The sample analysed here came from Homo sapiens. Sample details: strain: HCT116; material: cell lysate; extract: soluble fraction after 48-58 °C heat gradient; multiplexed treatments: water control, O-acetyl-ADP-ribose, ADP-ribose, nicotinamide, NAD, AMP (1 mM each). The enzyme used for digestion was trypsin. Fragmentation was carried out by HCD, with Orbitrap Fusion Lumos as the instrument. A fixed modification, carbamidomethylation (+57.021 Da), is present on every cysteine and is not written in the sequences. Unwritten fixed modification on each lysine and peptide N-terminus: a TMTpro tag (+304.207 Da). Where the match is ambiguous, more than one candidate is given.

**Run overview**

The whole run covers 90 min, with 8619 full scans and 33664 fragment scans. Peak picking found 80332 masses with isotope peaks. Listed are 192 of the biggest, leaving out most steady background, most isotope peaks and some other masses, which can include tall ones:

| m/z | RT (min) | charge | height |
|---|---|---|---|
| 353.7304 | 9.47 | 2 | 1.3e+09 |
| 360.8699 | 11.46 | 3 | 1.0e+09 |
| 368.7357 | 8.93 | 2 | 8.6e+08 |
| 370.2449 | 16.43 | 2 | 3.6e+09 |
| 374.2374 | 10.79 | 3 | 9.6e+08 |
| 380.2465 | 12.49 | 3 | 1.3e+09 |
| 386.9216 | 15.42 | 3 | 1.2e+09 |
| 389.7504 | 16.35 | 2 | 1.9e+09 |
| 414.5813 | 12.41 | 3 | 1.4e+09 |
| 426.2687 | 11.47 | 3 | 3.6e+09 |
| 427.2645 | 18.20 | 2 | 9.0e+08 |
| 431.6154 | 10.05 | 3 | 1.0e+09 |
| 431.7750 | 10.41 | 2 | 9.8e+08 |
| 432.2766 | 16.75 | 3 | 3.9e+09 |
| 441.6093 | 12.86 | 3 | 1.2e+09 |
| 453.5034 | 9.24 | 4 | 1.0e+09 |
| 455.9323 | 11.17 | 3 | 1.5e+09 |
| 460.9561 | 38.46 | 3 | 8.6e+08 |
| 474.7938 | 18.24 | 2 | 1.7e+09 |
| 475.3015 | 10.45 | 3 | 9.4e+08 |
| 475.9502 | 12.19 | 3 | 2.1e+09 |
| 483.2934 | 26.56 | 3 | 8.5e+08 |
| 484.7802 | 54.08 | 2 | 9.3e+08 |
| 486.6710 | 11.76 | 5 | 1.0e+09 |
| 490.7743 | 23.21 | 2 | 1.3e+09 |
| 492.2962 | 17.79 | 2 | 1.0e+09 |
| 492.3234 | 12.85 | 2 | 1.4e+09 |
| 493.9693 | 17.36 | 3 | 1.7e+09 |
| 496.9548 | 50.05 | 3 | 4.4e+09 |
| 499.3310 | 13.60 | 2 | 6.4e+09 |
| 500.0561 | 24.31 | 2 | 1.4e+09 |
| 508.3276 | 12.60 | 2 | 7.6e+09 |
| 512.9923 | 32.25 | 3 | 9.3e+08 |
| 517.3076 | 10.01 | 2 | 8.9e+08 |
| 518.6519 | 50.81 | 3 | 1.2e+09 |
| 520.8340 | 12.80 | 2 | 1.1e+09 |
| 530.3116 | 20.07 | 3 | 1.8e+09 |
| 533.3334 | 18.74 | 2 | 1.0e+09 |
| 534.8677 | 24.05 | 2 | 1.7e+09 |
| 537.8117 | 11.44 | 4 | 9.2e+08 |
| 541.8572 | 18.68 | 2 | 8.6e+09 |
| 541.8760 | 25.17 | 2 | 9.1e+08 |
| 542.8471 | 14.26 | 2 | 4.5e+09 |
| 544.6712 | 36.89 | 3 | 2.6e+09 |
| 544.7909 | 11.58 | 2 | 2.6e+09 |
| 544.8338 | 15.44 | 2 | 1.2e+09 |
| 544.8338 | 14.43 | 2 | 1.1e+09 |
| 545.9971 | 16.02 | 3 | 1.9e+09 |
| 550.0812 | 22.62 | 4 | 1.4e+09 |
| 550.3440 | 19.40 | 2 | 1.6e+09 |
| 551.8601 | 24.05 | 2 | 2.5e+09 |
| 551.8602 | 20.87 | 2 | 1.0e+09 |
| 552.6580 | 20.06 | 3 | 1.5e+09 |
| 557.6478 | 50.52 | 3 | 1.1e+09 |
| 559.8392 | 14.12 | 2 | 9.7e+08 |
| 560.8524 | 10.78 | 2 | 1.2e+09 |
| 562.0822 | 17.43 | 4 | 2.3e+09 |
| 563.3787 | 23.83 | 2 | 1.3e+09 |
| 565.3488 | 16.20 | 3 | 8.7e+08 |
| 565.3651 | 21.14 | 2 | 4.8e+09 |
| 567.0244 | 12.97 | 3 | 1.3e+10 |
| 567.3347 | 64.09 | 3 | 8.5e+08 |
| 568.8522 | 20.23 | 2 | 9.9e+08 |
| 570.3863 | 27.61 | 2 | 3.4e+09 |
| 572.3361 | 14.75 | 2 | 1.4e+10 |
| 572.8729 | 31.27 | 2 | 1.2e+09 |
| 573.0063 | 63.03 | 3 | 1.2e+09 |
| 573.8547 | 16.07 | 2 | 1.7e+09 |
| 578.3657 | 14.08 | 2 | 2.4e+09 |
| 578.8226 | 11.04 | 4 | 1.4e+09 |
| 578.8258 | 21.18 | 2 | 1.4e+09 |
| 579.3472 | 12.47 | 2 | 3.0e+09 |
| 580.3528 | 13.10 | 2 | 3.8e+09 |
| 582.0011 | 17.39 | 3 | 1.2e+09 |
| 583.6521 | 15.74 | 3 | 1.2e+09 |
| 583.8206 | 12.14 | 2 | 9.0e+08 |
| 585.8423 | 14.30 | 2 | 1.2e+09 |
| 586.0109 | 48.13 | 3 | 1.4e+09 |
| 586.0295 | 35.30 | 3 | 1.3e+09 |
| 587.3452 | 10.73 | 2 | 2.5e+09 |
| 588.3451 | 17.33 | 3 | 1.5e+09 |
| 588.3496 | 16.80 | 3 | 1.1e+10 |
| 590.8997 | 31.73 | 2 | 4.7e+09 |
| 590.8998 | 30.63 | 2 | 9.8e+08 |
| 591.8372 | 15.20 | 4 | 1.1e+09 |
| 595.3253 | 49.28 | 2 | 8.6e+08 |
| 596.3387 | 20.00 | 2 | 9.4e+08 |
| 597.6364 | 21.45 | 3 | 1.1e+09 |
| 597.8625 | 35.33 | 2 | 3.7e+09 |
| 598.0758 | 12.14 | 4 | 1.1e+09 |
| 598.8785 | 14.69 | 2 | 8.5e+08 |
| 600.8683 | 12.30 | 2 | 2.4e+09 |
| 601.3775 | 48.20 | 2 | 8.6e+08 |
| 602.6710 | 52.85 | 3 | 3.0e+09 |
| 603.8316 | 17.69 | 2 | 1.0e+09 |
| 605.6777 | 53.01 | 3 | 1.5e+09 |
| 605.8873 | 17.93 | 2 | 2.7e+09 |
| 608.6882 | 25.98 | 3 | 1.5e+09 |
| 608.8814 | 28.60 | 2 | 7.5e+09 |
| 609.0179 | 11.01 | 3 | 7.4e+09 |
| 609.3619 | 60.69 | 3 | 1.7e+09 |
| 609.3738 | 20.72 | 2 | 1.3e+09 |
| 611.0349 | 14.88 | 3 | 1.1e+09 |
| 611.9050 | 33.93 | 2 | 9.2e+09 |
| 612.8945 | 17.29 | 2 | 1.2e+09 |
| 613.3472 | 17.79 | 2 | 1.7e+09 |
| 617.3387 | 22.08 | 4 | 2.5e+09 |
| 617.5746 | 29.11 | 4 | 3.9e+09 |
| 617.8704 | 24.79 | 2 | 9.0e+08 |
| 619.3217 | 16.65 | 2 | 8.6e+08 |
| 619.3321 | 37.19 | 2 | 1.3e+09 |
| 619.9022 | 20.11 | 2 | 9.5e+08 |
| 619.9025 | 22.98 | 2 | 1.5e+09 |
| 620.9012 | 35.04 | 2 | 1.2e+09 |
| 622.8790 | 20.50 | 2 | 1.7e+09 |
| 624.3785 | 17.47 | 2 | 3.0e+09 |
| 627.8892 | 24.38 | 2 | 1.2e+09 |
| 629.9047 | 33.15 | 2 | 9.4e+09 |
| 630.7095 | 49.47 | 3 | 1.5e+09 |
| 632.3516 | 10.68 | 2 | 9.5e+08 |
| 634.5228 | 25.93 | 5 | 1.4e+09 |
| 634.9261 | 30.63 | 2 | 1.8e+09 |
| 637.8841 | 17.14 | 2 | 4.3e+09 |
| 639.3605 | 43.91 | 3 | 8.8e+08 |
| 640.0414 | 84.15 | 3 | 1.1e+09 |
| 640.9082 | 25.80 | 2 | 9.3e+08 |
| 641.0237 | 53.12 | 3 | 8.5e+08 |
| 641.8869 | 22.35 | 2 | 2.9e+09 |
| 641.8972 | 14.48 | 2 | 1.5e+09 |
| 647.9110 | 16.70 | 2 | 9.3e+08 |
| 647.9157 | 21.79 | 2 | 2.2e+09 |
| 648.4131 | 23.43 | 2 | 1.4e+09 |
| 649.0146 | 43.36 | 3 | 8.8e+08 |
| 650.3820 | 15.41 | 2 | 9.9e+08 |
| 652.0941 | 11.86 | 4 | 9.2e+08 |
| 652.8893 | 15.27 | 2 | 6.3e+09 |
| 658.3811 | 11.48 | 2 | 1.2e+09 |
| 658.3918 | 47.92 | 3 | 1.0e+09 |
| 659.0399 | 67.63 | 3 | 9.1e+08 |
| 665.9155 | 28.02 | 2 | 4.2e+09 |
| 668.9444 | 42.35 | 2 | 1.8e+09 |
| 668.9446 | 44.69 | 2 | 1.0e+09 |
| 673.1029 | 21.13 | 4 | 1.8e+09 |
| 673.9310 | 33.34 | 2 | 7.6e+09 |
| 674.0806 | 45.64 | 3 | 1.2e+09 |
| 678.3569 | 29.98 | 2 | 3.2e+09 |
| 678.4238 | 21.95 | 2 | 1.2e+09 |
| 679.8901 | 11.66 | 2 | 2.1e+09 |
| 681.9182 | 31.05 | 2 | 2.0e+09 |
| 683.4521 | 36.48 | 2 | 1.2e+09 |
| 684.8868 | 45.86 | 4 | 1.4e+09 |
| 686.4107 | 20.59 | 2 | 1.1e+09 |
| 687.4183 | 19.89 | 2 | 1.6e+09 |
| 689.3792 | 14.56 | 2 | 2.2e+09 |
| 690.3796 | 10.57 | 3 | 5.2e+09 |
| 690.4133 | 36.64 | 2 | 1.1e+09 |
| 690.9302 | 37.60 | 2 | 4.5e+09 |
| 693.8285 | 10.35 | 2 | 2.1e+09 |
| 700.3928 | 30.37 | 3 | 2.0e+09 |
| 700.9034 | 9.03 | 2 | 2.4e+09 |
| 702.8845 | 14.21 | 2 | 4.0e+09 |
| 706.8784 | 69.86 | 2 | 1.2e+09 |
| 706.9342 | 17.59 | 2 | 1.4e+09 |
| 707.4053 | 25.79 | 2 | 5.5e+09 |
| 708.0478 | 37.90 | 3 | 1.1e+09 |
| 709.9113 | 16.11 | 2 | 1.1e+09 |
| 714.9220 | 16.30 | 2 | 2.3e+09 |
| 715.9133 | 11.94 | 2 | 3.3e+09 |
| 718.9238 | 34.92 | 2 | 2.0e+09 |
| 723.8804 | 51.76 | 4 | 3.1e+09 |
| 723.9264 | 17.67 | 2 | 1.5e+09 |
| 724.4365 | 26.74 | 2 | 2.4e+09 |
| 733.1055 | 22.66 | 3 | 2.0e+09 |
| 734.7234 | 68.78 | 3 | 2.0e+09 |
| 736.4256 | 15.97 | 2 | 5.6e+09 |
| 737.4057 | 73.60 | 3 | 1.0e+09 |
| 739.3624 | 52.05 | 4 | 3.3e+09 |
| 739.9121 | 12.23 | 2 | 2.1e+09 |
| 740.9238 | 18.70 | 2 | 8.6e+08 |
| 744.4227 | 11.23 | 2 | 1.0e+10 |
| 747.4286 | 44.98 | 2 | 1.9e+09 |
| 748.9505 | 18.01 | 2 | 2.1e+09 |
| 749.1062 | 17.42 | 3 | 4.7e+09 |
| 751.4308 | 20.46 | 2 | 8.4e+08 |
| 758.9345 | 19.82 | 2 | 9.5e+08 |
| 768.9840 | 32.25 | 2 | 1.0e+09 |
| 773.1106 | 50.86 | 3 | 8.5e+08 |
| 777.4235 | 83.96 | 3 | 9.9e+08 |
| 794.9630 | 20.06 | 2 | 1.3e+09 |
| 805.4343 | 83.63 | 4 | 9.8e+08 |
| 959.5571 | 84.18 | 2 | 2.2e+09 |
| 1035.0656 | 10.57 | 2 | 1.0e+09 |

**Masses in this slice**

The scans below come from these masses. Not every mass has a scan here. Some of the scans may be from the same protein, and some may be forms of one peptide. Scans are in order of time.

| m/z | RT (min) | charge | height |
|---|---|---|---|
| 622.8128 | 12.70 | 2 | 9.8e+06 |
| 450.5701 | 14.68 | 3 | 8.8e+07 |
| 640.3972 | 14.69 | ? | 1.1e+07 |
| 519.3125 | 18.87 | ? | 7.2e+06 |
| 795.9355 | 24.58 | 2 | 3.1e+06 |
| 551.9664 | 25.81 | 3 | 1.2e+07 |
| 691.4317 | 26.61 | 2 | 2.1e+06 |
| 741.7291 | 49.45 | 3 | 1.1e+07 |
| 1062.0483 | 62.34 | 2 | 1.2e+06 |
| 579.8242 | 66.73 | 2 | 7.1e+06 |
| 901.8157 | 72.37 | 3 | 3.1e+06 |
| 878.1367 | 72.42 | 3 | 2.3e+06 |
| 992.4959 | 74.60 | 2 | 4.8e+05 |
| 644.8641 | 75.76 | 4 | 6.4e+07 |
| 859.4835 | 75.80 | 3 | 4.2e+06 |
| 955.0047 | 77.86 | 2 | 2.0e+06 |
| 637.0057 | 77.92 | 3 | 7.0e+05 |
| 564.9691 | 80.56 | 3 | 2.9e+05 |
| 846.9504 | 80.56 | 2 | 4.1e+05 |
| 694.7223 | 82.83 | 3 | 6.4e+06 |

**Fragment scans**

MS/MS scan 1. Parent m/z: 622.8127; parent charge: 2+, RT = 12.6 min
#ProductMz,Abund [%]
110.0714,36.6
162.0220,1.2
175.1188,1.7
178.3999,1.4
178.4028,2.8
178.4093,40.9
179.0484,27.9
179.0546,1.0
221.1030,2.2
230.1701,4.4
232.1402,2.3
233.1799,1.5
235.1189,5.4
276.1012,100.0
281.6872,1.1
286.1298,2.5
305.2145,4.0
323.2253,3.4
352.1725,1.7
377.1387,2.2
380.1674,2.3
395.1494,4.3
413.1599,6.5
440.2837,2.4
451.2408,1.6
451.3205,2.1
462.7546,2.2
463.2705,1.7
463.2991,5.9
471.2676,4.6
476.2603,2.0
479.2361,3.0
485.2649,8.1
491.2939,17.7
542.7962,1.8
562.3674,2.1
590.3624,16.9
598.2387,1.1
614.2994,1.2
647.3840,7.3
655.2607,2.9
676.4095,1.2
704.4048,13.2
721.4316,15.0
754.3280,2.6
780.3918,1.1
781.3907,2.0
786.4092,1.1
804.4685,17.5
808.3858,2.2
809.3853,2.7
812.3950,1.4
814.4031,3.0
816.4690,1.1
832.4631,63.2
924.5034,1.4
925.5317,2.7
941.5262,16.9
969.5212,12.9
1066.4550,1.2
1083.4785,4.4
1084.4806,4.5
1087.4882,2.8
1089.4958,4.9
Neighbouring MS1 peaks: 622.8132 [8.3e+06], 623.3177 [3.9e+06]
Peak identities: 179.0484 = y1 +C, 276.1012 = y2 +P, 413.1599 = y3 +H, 598.2387 = y5 +GQ, 655.2607 = y6 +G, 754.3280 = y7 +V, 491.2939 = b1 +W, 590.3624 = b2 +V, 647.3840 = b3 +G, 704.4048 = b4 +G, 832.4631 = b5 +Q, 969.5212 = b6 +H, 485.2649 = b6²⁺, 395.1494 = y3-H2O, 476.2603 = b6-H2O²⁺, 463.2991 = a1, 562.3674 = a2, 676.4095 = a4, 804.4685 = a5, 941.5262 = a6, 614.2994 = p-NH3²⁺, 235.1189 = HP internal, 380.1674 = GGQH internal, 110.0714 = H immonium, 305.2145 = tag ion
Best match: WVGGQHPC
How sure: very high

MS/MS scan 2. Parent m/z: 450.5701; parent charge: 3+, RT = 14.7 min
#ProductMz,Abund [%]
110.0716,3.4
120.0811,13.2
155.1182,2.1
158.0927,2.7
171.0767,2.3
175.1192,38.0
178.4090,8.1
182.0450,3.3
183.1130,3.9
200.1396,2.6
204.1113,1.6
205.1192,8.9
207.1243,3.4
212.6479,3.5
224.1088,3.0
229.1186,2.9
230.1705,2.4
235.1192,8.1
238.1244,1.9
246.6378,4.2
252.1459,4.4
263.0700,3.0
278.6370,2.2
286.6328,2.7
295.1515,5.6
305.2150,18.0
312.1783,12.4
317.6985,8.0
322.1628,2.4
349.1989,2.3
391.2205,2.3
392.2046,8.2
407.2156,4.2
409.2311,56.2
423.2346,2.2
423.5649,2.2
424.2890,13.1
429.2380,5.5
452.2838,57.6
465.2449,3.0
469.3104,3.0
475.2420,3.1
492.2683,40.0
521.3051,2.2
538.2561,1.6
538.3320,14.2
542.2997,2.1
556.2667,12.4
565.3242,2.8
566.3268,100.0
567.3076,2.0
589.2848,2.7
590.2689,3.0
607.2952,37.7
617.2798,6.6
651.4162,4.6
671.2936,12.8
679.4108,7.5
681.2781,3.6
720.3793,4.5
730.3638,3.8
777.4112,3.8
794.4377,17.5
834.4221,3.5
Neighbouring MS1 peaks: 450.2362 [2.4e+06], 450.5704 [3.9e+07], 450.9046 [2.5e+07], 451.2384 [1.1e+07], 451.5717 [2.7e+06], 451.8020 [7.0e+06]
Peak identities: 175.1192 = y1 +R, 312.1783 = y2 +H, 409.2311 = y3 +P, 205.1192 = y3²⁺, 556.2667 = y4 +M[+15.9949], 278.6370 = y4²⁺, 671.2936 = y5 +D, 452.2838 = b1 +F, 566.3268 = b2 +N, 679.4108 = b3 +I, 794.4377 = b4 +D, 158.0927 = y1-NH3, 295.1515 = y2-NH3, 391.2205 = y3-H2O, 392.2046 = y3-NH3, 492.2683 = y4-CH4SO, 538.2561 = y4-H2O, 246.6378 = y4-CH4SO²⁺, 607.2952 = y5-CH4SO, 720.3793 = y6-CH4SO, 834.4221 = y7-CH4SO, 777.4112 = b4-NH3, 424.2890 = a1, 538.3320 = a2, 651.4162 = a3, 429.2380 = p-CH4SO³⁺, 207.1243 = PH-CO internal, 229.1186 = ID internal, 235.1192 = PH internal, 263.0700 = DM[+15.9949] internal, 110.0716 = H immonium, 120.0811 = F immonium, 305.2150 = tag ion
Best match: FNIDM[+15.9949]PHR
How sure: very high

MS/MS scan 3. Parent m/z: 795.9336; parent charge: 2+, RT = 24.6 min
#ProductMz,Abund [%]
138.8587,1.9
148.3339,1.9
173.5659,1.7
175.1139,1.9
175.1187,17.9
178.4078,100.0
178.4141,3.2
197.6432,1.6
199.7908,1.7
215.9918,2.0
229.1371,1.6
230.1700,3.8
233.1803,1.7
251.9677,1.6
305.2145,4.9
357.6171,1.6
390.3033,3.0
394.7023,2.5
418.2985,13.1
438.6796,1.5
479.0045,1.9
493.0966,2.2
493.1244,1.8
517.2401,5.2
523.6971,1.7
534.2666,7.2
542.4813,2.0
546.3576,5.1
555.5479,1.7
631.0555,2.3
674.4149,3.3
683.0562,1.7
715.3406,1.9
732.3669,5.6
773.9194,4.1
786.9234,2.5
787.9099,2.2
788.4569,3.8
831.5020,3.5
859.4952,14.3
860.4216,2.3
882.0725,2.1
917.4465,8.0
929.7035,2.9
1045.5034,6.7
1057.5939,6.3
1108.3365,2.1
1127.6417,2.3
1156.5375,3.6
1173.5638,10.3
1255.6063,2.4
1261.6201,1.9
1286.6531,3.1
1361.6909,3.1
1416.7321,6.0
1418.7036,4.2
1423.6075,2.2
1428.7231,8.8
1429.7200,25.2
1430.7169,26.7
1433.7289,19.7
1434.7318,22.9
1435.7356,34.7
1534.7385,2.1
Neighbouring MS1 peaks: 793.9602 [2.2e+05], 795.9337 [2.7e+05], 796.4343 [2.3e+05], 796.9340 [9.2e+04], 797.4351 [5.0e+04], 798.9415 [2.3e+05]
Peak identities: 175.1187 = y1 +R, 534.2666 = y4 +PFD, 732.3669 = y6 +PT, 860.4216 = y8 +GA, 917.4465 = y9 +G, 1045.5034 = y10 +Q, 1173.5638 = y11 +Q, 418.2985 = b1 +L, 546.3576 = b2 +Q, 674.4149 = b3 +Q, 788.4569 = b5 +GG, 859.4952 = b6 +A, 1057.5939 = b8 +PT, 1416.7321 = b11 +PFD, 517.2401 = y4-NH3, 715.3406 = y6-NH3, 1156.5375 = y11-NH3, 390.3033 = a1, 831.5020 = a6, 786.9234 = p-H2O²⁺, 305.2145 = tag ion
Best match: LQQGGAPTPFDR
How sure: very high

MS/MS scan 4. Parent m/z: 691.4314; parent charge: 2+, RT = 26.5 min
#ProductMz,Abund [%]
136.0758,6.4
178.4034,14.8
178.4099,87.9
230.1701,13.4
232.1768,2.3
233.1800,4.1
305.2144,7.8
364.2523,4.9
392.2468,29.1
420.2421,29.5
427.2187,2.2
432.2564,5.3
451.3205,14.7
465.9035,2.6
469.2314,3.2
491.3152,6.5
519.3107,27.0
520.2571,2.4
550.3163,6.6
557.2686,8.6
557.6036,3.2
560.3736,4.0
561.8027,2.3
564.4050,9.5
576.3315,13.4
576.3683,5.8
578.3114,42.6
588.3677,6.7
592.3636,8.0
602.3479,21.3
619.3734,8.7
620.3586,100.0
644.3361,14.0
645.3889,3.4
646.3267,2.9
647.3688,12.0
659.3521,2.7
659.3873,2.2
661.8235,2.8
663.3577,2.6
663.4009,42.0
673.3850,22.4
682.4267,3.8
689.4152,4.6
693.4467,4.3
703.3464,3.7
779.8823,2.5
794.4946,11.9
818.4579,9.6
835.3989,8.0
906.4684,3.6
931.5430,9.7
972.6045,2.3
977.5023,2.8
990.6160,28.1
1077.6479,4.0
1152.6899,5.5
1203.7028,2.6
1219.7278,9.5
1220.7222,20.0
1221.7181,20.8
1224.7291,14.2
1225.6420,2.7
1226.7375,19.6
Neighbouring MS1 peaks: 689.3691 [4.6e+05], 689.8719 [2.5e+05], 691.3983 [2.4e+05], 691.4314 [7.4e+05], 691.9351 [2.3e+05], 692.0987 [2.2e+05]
Peak identities: 451.3205 = y1 +K, 564.4050 = y2 +L, 693.4467 = y3 +E, 794.4946 = y4 +T, 990.6160 = y6 +PV, 392.2468 = b1 +S, 588.3677 = b3 +PV, 689.4152 = b4 +T, 818.4579 = b5 +E, 931.5430 = b6 +L, 972.6045 = y6-H2O, 364.2523 = a1, 560.3736 = a3, 682.4267 = p-H2O²⁺, 305.2144 = tag ion
Best match: SPVTELK
How sure: high

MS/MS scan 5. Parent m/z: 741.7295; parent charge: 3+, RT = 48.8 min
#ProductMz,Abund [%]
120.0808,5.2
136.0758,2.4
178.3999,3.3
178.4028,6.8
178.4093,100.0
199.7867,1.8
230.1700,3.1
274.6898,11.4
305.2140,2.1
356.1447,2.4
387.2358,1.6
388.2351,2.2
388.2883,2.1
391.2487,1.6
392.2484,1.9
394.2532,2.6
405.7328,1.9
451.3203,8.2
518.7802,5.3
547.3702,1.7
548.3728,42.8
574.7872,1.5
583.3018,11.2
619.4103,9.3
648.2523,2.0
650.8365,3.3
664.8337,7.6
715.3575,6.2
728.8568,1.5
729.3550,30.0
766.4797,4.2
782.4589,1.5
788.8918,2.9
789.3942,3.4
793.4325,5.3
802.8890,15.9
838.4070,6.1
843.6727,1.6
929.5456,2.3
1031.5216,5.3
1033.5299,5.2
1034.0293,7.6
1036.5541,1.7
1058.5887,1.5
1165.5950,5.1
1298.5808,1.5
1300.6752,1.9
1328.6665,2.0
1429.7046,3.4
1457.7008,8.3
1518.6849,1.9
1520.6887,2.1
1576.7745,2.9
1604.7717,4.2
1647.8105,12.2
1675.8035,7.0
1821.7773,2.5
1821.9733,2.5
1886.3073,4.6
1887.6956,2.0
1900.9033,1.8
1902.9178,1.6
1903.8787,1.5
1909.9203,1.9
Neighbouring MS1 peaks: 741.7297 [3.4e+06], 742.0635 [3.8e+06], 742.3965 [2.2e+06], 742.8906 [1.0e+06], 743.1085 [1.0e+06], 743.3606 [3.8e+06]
Peak identities: 451.3203 = y1 +K, 548.3728 = y2 +P, 274.6898 = y2²⁺, 619.4103 = y3 +A, 766.4797 = y4 +F, 1058.5887 = y6 +YE, 1576.7745 = y10, 788.8918 = y10²⁺, 405.7328 = b3²⁺ +RWY, 1036.5541 = b5 +PE, 518.7802 = b5²⁺, 1165.5950 = b6 +E, 583.3018 = b6²⁺, 1328.6665 = b7 +Y, 664.8337 = b7²⁺, 1457.7008 = b8 +E, 729.3550 = b8²⁺, 1604.7717 = b9 +F, 802.8890 = b9²⁺, 1675.8035 = b10 +A, 838.4070 = b10²⁺, 793.4325 = b3-NH3, 574.7872 = b6-NH3²⁺, 782.4589 = a3, 1429.7046 = a8, 1647.8105 = a10, 356.1447 = PEE internal, 648.2523 = PEEYE internal, 120.0808 = F immonium, 136.0758 = Y immonium, 305.2140 = tag ion, 789.3942 = y10²⁺ iso1
Best match: RWYPEEYEFAPK
How sure: very high

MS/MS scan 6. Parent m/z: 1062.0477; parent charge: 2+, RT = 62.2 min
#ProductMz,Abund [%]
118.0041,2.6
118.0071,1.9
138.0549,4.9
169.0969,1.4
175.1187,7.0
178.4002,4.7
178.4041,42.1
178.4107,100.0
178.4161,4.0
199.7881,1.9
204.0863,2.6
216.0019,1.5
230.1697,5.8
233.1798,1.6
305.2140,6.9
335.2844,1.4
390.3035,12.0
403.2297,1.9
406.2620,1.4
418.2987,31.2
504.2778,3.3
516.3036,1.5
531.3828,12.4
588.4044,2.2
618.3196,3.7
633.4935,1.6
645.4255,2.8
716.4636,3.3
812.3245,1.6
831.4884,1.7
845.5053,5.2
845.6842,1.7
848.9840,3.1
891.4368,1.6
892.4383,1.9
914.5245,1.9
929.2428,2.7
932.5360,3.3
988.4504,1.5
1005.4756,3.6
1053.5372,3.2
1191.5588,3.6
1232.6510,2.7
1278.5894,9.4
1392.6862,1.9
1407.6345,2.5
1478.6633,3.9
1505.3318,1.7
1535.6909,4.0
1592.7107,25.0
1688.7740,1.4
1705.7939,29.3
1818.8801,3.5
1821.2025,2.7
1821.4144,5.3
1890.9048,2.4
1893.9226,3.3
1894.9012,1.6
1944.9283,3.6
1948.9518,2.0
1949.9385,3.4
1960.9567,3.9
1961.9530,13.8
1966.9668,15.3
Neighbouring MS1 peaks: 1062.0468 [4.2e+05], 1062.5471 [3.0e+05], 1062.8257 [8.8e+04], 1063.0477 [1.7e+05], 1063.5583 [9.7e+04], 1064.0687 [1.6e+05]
Peak identities: 175.1187 = y1 +R, 403.2297 = y3 +VE, 504.2778 = y4 +T, 618.3196 = y5 +N, 891.4368 = y7 +CL, 1005.4756 = y8 +N, 1191.5588 = y9 +W, 1278.5894 = y10 +S, 1407.6345 = y11 +E, 1478.6633 = y12 +A, 1535.6909 = y13 +G, 1592.7107 = y14 +G, 1705.7939 = y15 +I, 418.2987 = b1 +I, 531.3828 = b2 +I, 588.4044 = b3 +G, 645.4255 = b4 +G, 716.4636 = b5 +A, 845.5053 = b6 +E, 932.5360 = b7 +S, 1232.6510 = b9 +WN, 1392.6862 = b10 +C, 988.4504 = y8-NH3, 1688.7740 = y15-NH3, 914.5245 = b7-H2O, 390.3035 = a1, 1053.5372 = p-NH3²⁺, 305.2140 = tag ion
Best match: IIGGAESWNCLNTVER
How sure: very high

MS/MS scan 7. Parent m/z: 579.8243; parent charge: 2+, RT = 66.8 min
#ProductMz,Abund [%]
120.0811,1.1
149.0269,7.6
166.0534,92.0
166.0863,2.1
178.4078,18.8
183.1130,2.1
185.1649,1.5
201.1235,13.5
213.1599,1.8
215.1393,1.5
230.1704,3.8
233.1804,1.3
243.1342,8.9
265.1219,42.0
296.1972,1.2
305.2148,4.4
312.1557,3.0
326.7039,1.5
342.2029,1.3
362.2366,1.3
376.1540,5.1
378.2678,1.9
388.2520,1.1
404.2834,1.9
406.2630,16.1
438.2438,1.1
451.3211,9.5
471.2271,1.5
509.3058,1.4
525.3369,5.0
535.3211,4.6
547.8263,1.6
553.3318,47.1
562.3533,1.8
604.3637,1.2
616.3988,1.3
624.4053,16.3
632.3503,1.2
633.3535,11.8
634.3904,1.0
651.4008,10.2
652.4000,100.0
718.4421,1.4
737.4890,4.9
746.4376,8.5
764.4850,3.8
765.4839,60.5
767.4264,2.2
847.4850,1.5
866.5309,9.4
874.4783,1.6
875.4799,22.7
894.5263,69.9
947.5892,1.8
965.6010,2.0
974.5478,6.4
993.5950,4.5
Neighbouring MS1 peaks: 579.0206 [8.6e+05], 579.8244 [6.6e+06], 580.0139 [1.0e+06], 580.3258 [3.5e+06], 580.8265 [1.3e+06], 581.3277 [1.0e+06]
Peak identities: 166.0534 = y1 +M[+15.9949], 265.1219 = y2 +V, 406.2630 = b1 +T, 553.3318 = b2 +F, 652.4000 = b3 +V, 765.4839 = b4 +L, 894.5263 = b5 +E, 993.5950 = b6 +V, 201.1235 = y2-CH4SO, 376.1540 = y3-H2O, 535.3211 = b2-H2O, 634.3904 = b3-H2O, 378.2678 = a1, 525.3369 = a2, 624.4053 = a3, 737.4890 = a4, 866.5309 = a5, 965.6010 = a6, 547.8263 = p-CH4SO²⁺, 185.1649 = VL-CO internal, 213.1599 = VL internal, 215.1393 = LE-CO internal, 243.1342 = LE internal, 342.2029 = VLE internal, 120.0811 = F immonium, 305.2148 = tag ion
Best match: TFVLEVM[+15.9949]
How sure: very high

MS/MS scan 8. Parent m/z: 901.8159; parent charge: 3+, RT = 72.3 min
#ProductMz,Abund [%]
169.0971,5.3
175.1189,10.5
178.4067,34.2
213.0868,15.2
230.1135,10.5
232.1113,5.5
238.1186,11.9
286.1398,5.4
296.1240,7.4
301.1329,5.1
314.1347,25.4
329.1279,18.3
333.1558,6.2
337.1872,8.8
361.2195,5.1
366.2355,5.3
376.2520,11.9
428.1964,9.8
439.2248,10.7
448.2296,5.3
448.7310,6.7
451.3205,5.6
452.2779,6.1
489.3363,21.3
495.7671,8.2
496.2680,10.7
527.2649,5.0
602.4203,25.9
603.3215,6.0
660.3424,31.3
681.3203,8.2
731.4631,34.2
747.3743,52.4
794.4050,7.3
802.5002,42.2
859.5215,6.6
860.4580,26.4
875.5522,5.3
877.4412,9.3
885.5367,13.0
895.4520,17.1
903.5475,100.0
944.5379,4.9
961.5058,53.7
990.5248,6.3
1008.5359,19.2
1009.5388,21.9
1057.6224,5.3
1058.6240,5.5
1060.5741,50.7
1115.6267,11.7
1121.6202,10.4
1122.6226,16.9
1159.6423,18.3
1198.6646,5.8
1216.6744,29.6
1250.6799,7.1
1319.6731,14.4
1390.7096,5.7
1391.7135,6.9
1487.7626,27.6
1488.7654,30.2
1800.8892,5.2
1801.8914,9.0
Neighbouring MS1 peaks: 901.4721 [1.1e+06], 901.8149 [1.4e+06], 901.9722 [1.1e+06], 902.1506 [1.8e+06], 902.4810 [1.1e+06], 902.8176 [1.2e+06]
Peak identities: 175.1189 = y1 +R, 361.2195 = y3 +SV, 603.3215 = y5 +NQ, 660.3424 = y6 +G, 747.3743 = y7 +S, 860.4580 = y8 +L, 961.5058 = y9 +T, 1060.5741 = y10 +V, 1159.6423 = y11 +V, 1319.6731 = y12 +C, 1390.7096 = y13 +A, 1487.7626 = y14 +P, 1800.8892 = y17 +PDT, 376.2520 = b1 +A, 489.3363 = b2 +L, 602.4203 = b3 +L, 731.4631 = b4 +E, 802.5002 = b5 +A, 903.5475 = b6 +T, 1115.6267 = b8 +PD, 1216.6744 = b9 +T, 885.5367 = b6-H2O, 1198.6646 = b9-H2O, 875.5522 = a6, 169.0971 = PA internal, 213.0868 = PD internal, 296.1240 = TPD-H2O internal, 314.1347 = TPD internal, 329.1279 = PAC internal, 428.1964 = PACV internal, 527.2649 = PACVV internal, 1391.7135 = y13 iso1, 1488.7654 = y14 iso1, 1801.8914 = y17 iso1
Best match: ALLEATPDTPACVVTLSGNQSVR
How sure: very high

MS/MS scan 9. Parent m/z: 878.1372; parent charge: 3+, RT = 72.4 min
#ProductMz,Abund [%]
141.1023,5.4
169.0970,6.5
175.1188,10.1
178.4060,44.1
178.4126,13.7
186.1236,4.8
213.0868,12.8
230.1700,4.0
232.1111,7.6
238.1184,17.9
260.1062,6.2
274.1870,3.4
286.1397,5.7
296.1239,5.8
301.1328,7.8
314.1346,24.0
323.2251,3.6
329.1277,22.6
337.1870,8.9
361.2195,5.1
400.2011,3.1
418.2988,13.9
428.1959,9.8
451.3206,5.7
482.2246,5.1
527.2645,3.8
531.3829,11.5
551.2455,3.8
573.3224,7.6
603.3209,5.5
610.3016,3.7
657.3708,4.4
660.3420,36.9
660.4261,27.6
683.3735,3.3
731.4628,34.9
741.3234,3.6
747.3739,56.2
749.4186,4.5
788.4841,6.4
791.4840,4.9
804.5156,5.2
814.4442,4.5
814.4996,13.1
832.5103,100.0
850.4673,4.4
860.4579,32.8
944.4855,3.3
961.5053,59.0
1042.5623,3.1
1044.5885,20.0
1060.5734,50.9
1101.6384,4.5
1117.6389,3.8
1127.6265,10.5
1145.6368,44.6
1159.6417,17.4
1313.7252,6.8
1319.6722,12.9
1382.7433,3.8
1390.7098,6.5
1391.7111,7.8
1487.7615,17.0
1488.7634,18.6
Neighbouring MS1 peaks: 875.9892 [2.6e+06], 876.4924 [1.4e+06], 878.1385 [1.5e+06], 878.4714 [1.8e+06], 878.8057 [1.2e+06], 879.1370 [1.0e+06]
Against scan 8, the neutral mass is about 71.04 Da lighter. The peaks in common include scan 8's y7, y8, y9, y10, y11, y12, y13 and y14. Moved by the same mass: scan 8's b2 to 418.2988 (b1 here), b3 to 531.3829 (b2 here), b4 to 660.4261 (b3 here), b5 to 731.4628 (b4 here), b6 to 832.5103 (b5 here).
Peak identities: 175.1188 = y1 +R, 274.1870 = y2 +V, 361.2195 = y3 +S, 603.3209 = y5 +NQ, 660.3420 = y6 +G, 747.3739 = y7 +S, 860.4579 = y8 +L, 961.5053 = y9 +T, 1060.5734 = y10 +V, 1159.6417 = y11 +V, 1319.6722 = y12 +C, 1390.7098 = y13 +A, 1487.7615 = y14 +P, 418.2988 = b1 +L, 531.3829 = b2 +L, 660.4261 = b3 +E, 731.4628 = b4 +A, 832.5103 = b5 +T, 1044.5885 = b7 +PD, 1145.6368 = b8 +T, 1313.7252 = b10 +PA, 944.4855 = y9-NH3, 1042.5623 = y10-H2O, 814.4996 = b5-H2O, 1127.6265 = b8-H2O, 804.5156 = a5, 1117.6389 = a8, 141.1023 = PA-CO internal, 169.0970 = PA internal, 213.0868 = PD internal, 232.1111 = CV-CO internal, 260.1062 = CV internal, 296.1239 = TPD-H2O internal, 314.1346 = TPD internal, 329.1277 = PAC internal, 428.1959 = PACV internal, 482.2246 = PDTPA internal, 527.2645 = PACVV internal, 1391.7111 = y13 iso1, 1488.7634 = y14 iso1
Best match: LLEATPDTPACVVTLSGNQSVR
How sure: very high

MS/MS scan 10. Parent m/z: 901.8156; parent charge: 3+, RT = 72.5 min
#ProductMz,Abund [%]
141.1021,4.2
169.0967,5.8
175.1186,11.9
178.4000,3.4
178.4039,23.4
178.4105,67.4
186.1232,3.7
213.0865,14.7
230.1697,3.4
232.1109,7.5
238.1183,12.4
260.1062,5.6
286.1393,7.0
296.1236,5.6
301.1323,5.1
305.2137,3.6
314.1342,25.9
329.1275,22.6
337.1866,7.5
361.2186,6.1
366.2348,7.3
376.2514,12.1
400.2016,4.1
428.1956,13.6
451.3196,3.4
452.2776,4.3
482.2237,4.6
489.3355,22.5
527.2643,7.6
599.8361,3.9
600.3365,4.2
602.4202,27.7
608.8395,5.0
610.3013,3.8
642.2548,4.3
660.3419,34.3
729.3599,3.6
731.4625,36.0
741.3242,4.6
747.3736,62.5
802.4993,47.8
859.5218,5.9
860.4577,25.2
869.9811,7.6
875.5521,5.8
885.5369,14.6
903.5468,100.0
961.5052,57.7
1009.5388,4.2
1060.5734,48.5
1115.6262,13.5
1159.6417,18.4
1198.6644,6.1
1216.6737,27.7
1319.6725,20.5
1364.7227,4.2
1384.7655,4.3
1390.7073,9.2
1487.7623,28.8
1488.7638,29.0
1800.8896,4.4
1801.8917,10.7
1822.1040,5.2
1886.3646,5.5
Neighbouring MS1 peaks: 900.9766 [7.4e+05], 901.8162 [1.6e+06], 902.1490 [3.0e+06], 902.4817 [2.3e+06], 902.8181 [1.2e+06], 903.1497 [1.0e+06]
The same precursor as scan 8 and at about the same time. The peaks in common include scan 8's y8, y9, y10, y11, y12, y13, y14 and y17.
Peak identities: 175.1186 = y1 +R, 361.2186 = y3 +SV, 660.3419 = y6 +GNQ, 747.3736 = y7 +S, 860.4577 = y8 +L, 961.5052 = y9 +T, 1060.5734 = y10 +V, 1159.6417 = y11 +V, 1319.6725 = y12 +C, 1390.7073 = y13 +A, 1487.7623 = y14 +P, 1800.8896 = y17 +PDT, 376.2514 = b1 +A, 489.3355 = b2 +L, 602.4202 = b3 +L, 731.4625 = b4 +E, 802.4993 = b5 +A, 903.5468 = b6 +T, 1115.6262 = b8 +PD, 1216.6737 = b9 +T, 1384.7655 = b11 +PA, 729.3599 = y7-H2O, 885.5369 = b6-H2O, 1198.6644 = b9-H2O, 875.5521 = a6, 141.1021 = PA-CO internal, 169.0967 = PA internal, 213.0865 = PD internal, 232.1109 = CV-CO internal, 260.1062 = CV internal, 296.1236 = TPD-H2O internal, 314.1342 = TPD internal, 329.1275 = PAC internal, 428.1956 = PACV internal, 482.2237 = PDTPA internal, 527.2643 = PACVV internal, 642.2548 = PDTPAC internal, 305.2137 = tag ion, 1488.7638 = y14 iso1
Best match: ALLEATPDTPACVVTLSGNQSVR
How sure: very high

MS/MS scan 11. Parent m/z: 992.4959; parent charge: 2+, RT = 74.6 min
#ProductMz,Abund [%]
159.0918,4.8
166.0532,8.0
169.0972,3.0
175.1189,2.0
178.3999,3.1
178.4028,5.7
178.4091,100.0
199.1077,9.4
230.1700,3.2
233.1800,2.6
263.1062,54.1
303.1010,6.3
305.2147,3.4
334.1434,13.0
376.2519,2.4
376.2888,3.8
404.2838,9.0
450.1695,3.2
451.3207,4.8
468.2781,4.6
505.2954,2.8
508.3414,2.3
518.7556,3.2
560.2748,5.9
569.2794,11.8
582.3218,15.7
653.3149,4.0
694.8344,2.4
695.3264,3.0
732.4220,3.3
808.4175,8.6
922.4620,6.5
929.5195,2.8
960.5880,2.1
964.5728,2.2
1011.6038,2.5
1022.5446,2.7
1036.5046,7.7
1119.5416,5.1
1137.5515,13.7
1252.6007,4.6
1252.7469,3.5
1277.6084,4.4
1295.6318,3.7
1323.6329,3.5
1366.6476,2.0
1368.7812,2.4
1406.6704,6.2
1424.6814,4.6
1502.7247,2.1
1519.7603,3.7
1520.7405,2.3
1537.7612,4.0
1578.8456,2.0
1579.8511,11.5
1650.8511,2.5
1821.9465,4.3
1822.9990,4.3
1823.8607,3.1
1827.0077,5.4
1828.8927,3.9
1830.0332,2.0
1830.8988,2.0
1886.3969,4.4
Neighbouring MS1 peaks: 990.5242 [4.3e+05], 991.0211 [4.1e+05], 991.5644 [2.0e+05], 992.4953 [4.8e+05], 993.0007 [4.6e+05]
Peak identities: 166.0532 = y1 +M[+15.9949], 263.1062 = y2 +P, 334.1434 = y3 +A, 468.2781 = b1 +Y, 582.3218 = b2 +N, 808.4175 = b4 +PE, 922.4620 = b5 +N, 1036.5046 = b6 +N, 1137.5515 = b7 +T, 1323.6329 = b8 +W, 1424.6814 = b9 +T, 1537.7612 = b10 +L, 1650.8511 = b11 +I, 199.1077 = y2-CH4SO, 1119.5416 = b7-H2O, 1406.6704 = b9-H2O, 1519.7603 = b10-H2O, 1520.7405 = b10-NH3, 1295.6318 = a8, 159.0918 = W immonium, 305.2147 = tag ion
Best match: YNPENNTWTLIAPM[+15.9949]
How sure: very high

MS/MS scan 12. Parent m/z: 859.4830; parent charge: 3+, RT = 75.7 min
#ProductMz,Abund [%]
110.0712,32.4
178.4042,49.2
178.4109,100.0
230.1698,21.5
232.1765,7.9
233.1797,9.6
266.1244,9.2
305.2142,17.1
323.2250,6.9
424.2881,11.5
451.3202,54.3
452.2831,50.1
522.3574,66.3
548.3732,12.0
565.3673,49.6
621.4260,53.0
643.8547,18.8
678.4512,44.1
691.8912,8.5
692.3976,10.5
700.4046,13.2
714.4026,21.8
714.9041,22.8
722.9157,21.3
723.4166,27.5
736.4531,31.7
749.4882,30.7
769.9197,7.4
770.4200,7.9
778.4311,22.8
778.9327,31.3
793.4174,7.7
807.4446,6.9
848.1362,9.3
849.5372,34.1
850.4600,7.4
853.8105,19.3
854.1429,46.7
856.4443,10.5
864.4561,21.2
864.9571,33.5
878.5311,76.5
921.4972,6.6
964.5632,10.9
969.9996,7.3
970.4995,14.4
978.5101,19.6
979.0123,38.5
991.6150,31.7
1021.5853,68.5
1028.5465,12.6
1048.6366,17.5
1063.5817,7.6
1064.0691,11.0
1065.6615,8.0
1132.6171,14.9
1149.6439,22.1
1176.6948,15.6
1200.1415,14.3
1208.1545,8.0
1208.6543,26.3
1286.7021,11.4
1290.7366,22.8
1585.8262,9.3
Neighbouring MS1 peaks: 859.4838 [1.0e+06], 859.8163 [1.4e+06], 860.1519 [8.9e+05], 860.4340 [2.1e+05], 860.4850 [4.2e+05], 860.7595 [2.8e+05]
Peak identities: 451.3202 = y1 +K, 522.3574 = y2 +A, 621.4260 = y3 +V, 736.4531 = y4 +D, 849.5372 = y5 +L, 964.5632 = y6 +D, 1021.5853 = y7 +G, 1149.6439 = y8 +Q, 1286.7021 = y9 +H, 643.8547 = y9²⁺, 1585.8262 = y12 +GQN, 793.4174 = y12²⁺, 452.2831 = b1 +F, 565.3673 = b2 +I, 678.4512 = b3 +I, 749.4882 = b4 +A, 878.5311 = b5 +E, 991.6150 = b6 +I, 1048.6366 = b7 +G, 1176.6948 = b8 +Q, 1290.7366 = b9 +N, 714.4026 = b10²⁺ +H, 778.4311 = b11²⁺ +Q, 864.4561 = b13²⁺ +GD, 978.5101 = b15²⁺ +LD, 1132.6171 = y8-NH3, 769.9197 = b11-NH3²⁺, 969.9996 = b15-NH3²⁺, 424.2881 = a1, 853.8105 = p-NH3³⁺, 266.1244 = HQ internal, 110.0712 = H immonium, 305.2142 = tag ion, 714.9041 = b10²⁺ iso1, 770.4200 = b11-NH3²⁺ iso1, 778.9327 = b11²⁺ iso1, 854.1429 = p-NH3³⁺ iso1, 864.9571 = b13²⁺ iso1, 970.4995 = b15-NH3²⁺ iso1, 979.0123 = b15²⁺ iso1
Best match: FIIAEIGQNHQGDLDVAK
How sure: very high

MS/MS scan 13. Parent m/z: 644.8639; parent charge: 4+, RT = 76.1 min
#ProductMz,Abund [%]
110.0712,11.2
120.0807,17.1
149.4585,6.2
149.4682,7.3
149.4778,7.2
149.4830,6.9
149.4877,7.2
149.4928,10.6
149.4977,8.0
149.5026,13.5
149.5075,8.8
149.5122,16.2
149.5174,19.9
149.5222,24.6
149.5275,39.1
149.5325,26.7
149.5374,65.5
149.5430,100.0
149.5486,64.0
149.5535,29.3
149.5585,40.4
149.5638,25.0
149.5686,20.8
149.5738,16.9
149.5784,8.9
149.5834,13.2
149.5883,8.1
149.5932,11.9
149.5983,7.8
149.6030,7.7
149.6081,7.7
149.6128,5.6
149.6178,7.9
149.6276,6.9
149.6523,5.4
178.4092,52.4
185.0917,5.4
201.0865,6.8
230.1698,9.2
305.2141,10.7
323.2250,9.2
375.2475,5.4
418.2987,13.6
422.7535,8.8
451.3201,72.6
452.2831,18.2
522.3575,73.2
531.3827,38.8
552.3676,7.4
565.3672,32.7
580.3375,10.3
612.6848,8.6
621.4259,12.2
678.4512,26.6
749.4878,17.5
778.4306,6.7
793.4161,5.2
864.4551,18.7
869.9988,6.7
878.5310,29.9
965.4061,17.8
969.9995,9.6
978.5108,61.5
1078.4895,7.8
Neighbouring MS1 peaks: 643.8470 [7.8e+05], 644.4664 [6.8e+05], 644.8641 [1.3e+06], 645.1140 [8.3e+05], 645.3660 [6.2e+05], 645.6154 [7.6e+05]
Same neutral mass as scan 12, at another charge and at about the same time. Recurring here: that scan's b5, b11²⁺, b13²⁺, b15²⁺, y1, y2, y3 and y12²⁺.
Peak identities: 451.3201 = y1 +K, 522.3575 = y2 +A, 621.4259 = y3 +V, 793.4161 = y12²⁺, 452.2831 = b1 +F, 565.3672 = b2 +I, 678.4512 = b3 +I, 749.4878 = b4 +A, 878.5310 = b5 +E, 778.4306 = b11²⁺, 864.4551 = b13²⁺ +GD, 978.5108 = b15²⁺ +LD, 969.9995 = b15-NH3²⁺, 110.0712 = H immonium, 120.0807 = F immonium, 305.2141 = tag ion
Best match: FIIAEIGQNHQGDLDVAK
How sure: very high

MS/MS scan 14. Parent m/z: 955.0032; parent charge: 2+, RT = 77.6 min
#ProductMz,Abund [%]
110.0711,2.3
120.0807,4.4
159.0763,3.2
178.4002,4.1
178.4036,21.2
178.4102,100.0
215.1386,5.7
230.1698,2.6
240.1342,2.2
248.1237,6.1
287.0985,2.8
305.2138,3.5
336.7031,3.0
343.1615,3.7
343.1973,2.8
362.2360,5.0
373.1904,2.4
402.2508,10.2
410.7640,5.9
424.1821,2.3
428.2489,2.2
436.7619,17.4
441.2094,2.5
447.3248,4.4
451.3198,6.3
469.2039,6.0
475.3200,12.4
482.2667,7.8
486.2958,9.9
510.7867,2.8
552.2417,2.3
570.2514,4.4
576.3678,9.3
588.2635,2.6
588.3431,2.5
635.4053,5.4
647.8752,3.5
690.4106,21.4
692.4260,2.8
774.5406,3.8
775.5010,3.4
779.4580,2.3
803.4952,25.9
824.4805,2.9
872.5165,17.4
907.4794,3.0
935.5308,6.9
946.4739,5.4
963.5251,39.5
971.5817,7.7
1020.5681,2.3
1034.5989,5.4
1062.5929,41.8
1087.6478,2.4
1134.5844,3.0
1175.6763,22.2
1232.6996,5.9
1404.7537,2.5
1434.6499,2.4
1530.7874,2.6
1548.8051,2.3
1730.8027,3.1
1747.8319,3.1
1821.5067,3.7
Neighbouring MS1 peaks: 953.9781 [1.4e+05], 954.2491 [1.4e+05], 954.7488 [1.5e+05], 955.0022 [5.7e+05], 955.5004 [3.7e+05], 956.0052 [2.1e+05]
Peak identities: 248.1237 = y3 +TGA, 362.2360 = b1 +G, 475.3200 = b2 +I, 576.3678 = b3 +T, 690.4106 = b4 +N, 803.4952 = b5 +L, 963.5251 = b6 +C, 1062.5929 = b7 +V, 1175.6763 = b8 +I, 1232.6996 = b9 +G, 1404.7537 = b11 +GD, 1548.8051 = b13 +GS, 343.1973 = y4-H2O, 1530.7874 = b13-H2O, 447.3248 = a2, 775.5010 = a5, 935.5308 = a6, 1034.5989 = a7, 287.0985 = GGDG internal, 343.1615 = IGGD internal, 373.1904 = LCV internal, 305.2138 = tag ion
Best match: GITNLCVIGGDGSLTGA
How sure: very high

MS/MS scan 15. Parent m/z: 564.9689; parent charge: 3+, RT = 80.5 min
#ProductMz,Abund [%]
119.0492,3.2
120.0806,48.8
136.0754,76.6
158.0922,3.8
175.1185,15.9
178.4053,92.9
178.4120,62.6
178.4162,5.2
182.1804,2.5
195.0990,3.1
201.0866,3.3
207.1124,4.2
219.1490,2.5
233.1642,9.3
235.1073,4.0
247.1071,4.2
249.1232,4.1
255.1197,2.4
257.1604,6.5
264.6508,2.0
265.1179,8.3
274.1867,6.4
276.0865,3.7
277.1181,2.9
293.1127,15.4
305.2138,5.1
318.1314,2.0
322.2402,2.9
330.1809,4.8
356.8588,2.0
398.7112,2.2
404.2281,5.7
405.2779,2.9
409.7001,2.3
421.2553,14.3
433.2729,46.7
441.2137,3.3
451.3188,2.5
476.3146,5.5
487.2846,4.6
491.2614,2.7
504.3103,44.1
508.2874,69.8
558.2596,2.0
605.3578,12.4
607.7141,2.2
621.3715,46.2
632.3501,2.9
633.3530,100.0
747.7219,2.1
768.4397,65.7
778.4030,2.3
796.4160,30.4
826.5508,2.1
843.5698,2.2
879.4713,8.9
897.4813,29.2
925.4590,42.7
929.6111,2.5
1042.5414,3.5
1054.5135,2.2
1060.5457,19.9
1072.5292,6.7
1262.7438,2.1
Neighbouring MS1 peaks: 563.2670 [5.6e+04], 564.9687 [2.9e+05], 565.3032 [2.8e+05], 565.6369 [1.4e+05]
Peak identities: 175.1185 = y1 +R, 274.1867 = y2 +V, 421.2553 = y3 +F, 508.2874 = y4 +S, 621.3715 = y5 +L, 768.4397 = y6 +F, 897.4813 = y7 +E, 1060.5457 = y8 +Y, 433.2729 = b1 +Q, 504.3103 = b2 +A, 633.3530 = b3 +E, 796.4160 = b4 +Y, 925.4590 = b5 +E, 1072.5292 = b6 +F, 158.0922 = y1-NH3, 257.1604 = y2-NH3, 404.2281 = y3-NH3, 491.2614 = y4-NH3, 879.4713 = y7-H2O, 1042.5414 = y8-H2O, 487.2846 = b2-NH3, 778.4030 = b4-H2O, 1054.5135 = b6-H2O, 405.2779 = a1, 476.3146 = a2, 605.3578 = a3, 201.0866 = AE internal, 207.1124 = SF-CO internal, 235.1073 = SF internal, 249.1232 = EF-CO internal, 265.1179 = EY-CO internal, 277.1181 = EF internal, 293.1127 = EY internal, 120.0806 = F immonium, 136.0754 = Y immonium, 305.2138 = tag ion
Best match: QAEYEFLSFVR
How sure: very high

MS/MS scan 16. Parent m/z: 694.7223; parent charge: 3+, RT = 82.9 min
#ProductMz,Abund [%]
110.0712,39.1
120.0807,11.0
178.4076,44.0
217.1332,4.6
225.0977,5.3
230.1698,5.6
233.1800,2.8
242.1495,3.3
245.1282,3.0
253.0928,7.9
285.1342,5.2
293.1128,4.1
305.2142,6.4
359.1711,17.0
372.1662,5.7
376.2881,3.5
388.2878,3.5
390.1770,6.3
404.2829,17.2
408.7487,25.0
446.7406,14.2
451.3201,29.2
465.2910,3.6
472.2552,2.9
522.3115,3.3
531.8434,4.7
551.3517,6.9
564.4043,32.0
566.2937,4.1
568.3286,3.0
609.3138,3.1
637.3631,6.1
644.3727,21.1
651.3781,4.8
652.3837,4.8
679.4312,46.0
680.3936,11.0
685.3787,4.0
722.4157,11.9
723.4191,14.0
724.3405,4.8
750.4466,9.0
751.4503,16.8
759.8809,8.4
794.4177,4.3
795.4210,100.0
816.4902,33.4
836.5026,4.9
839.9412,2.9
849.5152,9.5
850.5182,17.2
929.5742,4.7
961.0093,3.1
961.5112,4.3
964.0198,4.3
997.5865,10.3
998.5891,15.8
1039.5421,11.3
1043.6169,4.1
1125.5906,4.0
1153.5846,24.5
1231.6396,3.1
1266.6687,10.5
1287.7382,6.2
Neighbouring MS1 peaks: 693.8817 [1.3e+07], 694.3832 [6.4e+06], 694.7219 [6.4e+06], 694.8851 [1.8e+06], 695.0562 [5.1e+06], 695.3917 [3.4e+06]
Peak identities: 451.3201 = y1 +K, 564.4043 = y2 +L, 679.4312 = y3 +D, 816.4902 = y4 +H, 408.7487 = y4²⁺, 929.5742 = y5 +I, 465.2910 = y5²⁺, 1043.6169 = y6 +N, 522.3115 = y6²⁺, 1287.7382 = y8 +PF, 644.3727 = y8²⁺, 839.9412 = y11²⁺ +FED, 404.2829 = b1 +V, 551.3517 = b2 +F, 680.3936 = b3 +E, 795.4210 = b4 +D, 1039.5421 = b6 +PF, 1153.5846 = b7 +N, 1266.6687 = b8 +I, 759.8809 = b10²⁺ +HD, 376.2881 = a1, 1125.5906 = a7, 217.1332 = PF-CO internal, 225.0977 = HD-CO internal, 245.1282 = PF internal, 253.0928 = HD internal, 359.1711 = PFN internal, 472.2552 = PFNI internal, 609.3138 = PFNIH internal, 724.3405 = PFNIHD internal, 110.0712 = H immonium, 120.0807 = F immonium, 305.2142 = tag ion
Best match: VFEDPFNIHDLK
How sure: very high

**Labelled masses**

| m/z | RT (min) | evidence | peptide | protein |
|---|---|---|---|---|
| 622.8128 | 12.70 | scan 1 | WVGGQHPC | NANS |
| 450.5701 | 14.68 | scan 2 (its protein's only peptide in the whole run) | FNIDM[+15.9949]PHR | PRKCD (rests on one peptide) |
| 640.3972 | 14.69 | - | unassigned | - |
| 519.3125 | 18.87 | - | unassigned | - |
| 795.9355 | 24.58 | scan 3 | LQQGGAPTPFDR | PFKL |
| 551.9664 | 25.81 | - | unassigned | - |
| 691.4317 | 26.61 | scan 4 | SPVTELK | PFKL |
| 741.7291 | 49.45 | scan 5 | RWYPEEYEFAPK | REXO2 |
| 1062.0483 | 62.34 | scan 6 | IIGGAESWNCLNTVER | IVNS1ABP |
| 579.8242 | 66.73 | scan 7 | TFVLEVM[+15.9949] | PFKL (or a close relative) |
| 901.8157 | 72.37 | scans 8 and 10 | ALLEATPDTPACVVTLSGNQSVR | PFKL |
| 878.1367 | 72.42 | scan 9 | LLEATPDTPACVVTLSGNQSVR | PFKL |
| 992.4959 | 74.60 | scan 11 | YNPENNTWTLIAPM[+15.9949] | IVNS1ABP |
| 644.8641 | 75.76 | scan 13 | FIIAEIGQNHQGDLDVAK | NANS |
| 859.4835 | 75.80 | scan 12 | FIIAEIGQNHQGDLDVAK | NANS |
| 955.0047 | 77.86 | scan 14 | GITNLCVIGGDGSLTGA | PFKL (or a close relative) |
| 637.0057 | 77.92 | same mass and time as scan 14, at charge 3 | GITNLCVIGGDGSLTGA | PFKL (or a close relative) |
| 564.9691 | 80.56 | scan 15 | QAEYEFLSFVR | REXO2 |
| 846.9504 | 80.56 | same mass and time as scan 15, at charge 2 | QAEYEFLSFVR | REXO2 |
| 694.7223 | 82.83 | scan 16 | VFEDPFNIHDLK | PFKL |

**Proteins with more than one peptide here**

- Scans 1, 12 and 13: 2 peptides of N-acetylneuraminate-9-phosphate synthase (NANS, Q9NR45). These scans cover residues 12-37 of its 359 residues.
- Scans 3, 4, 7, 8, 9, 10, 14 and 16: 7 peptides of ATP-dependent 6-phosphofructokinase, liver type (PFKL, P17858). These scans cover residues 109-125, 202-208, 323-345, 594-605, 661-672 and 720-726 of its 780 residues. 2 of the peptides could also come from a close relative.
- Scans 5 and 15: 2 peptides of Oligoribonuclease, mitochondrial (REXO2, Q9Y3B8). These scans cover residues 119-129 and 178-189 of its 237 residues.
- Scans 6 and 11: 2 peptides of Influenza virus NS1A-binding protein (IVNS1ABP, Q9Y6Y0). These scans cover residues 516-545 of its 642 residues.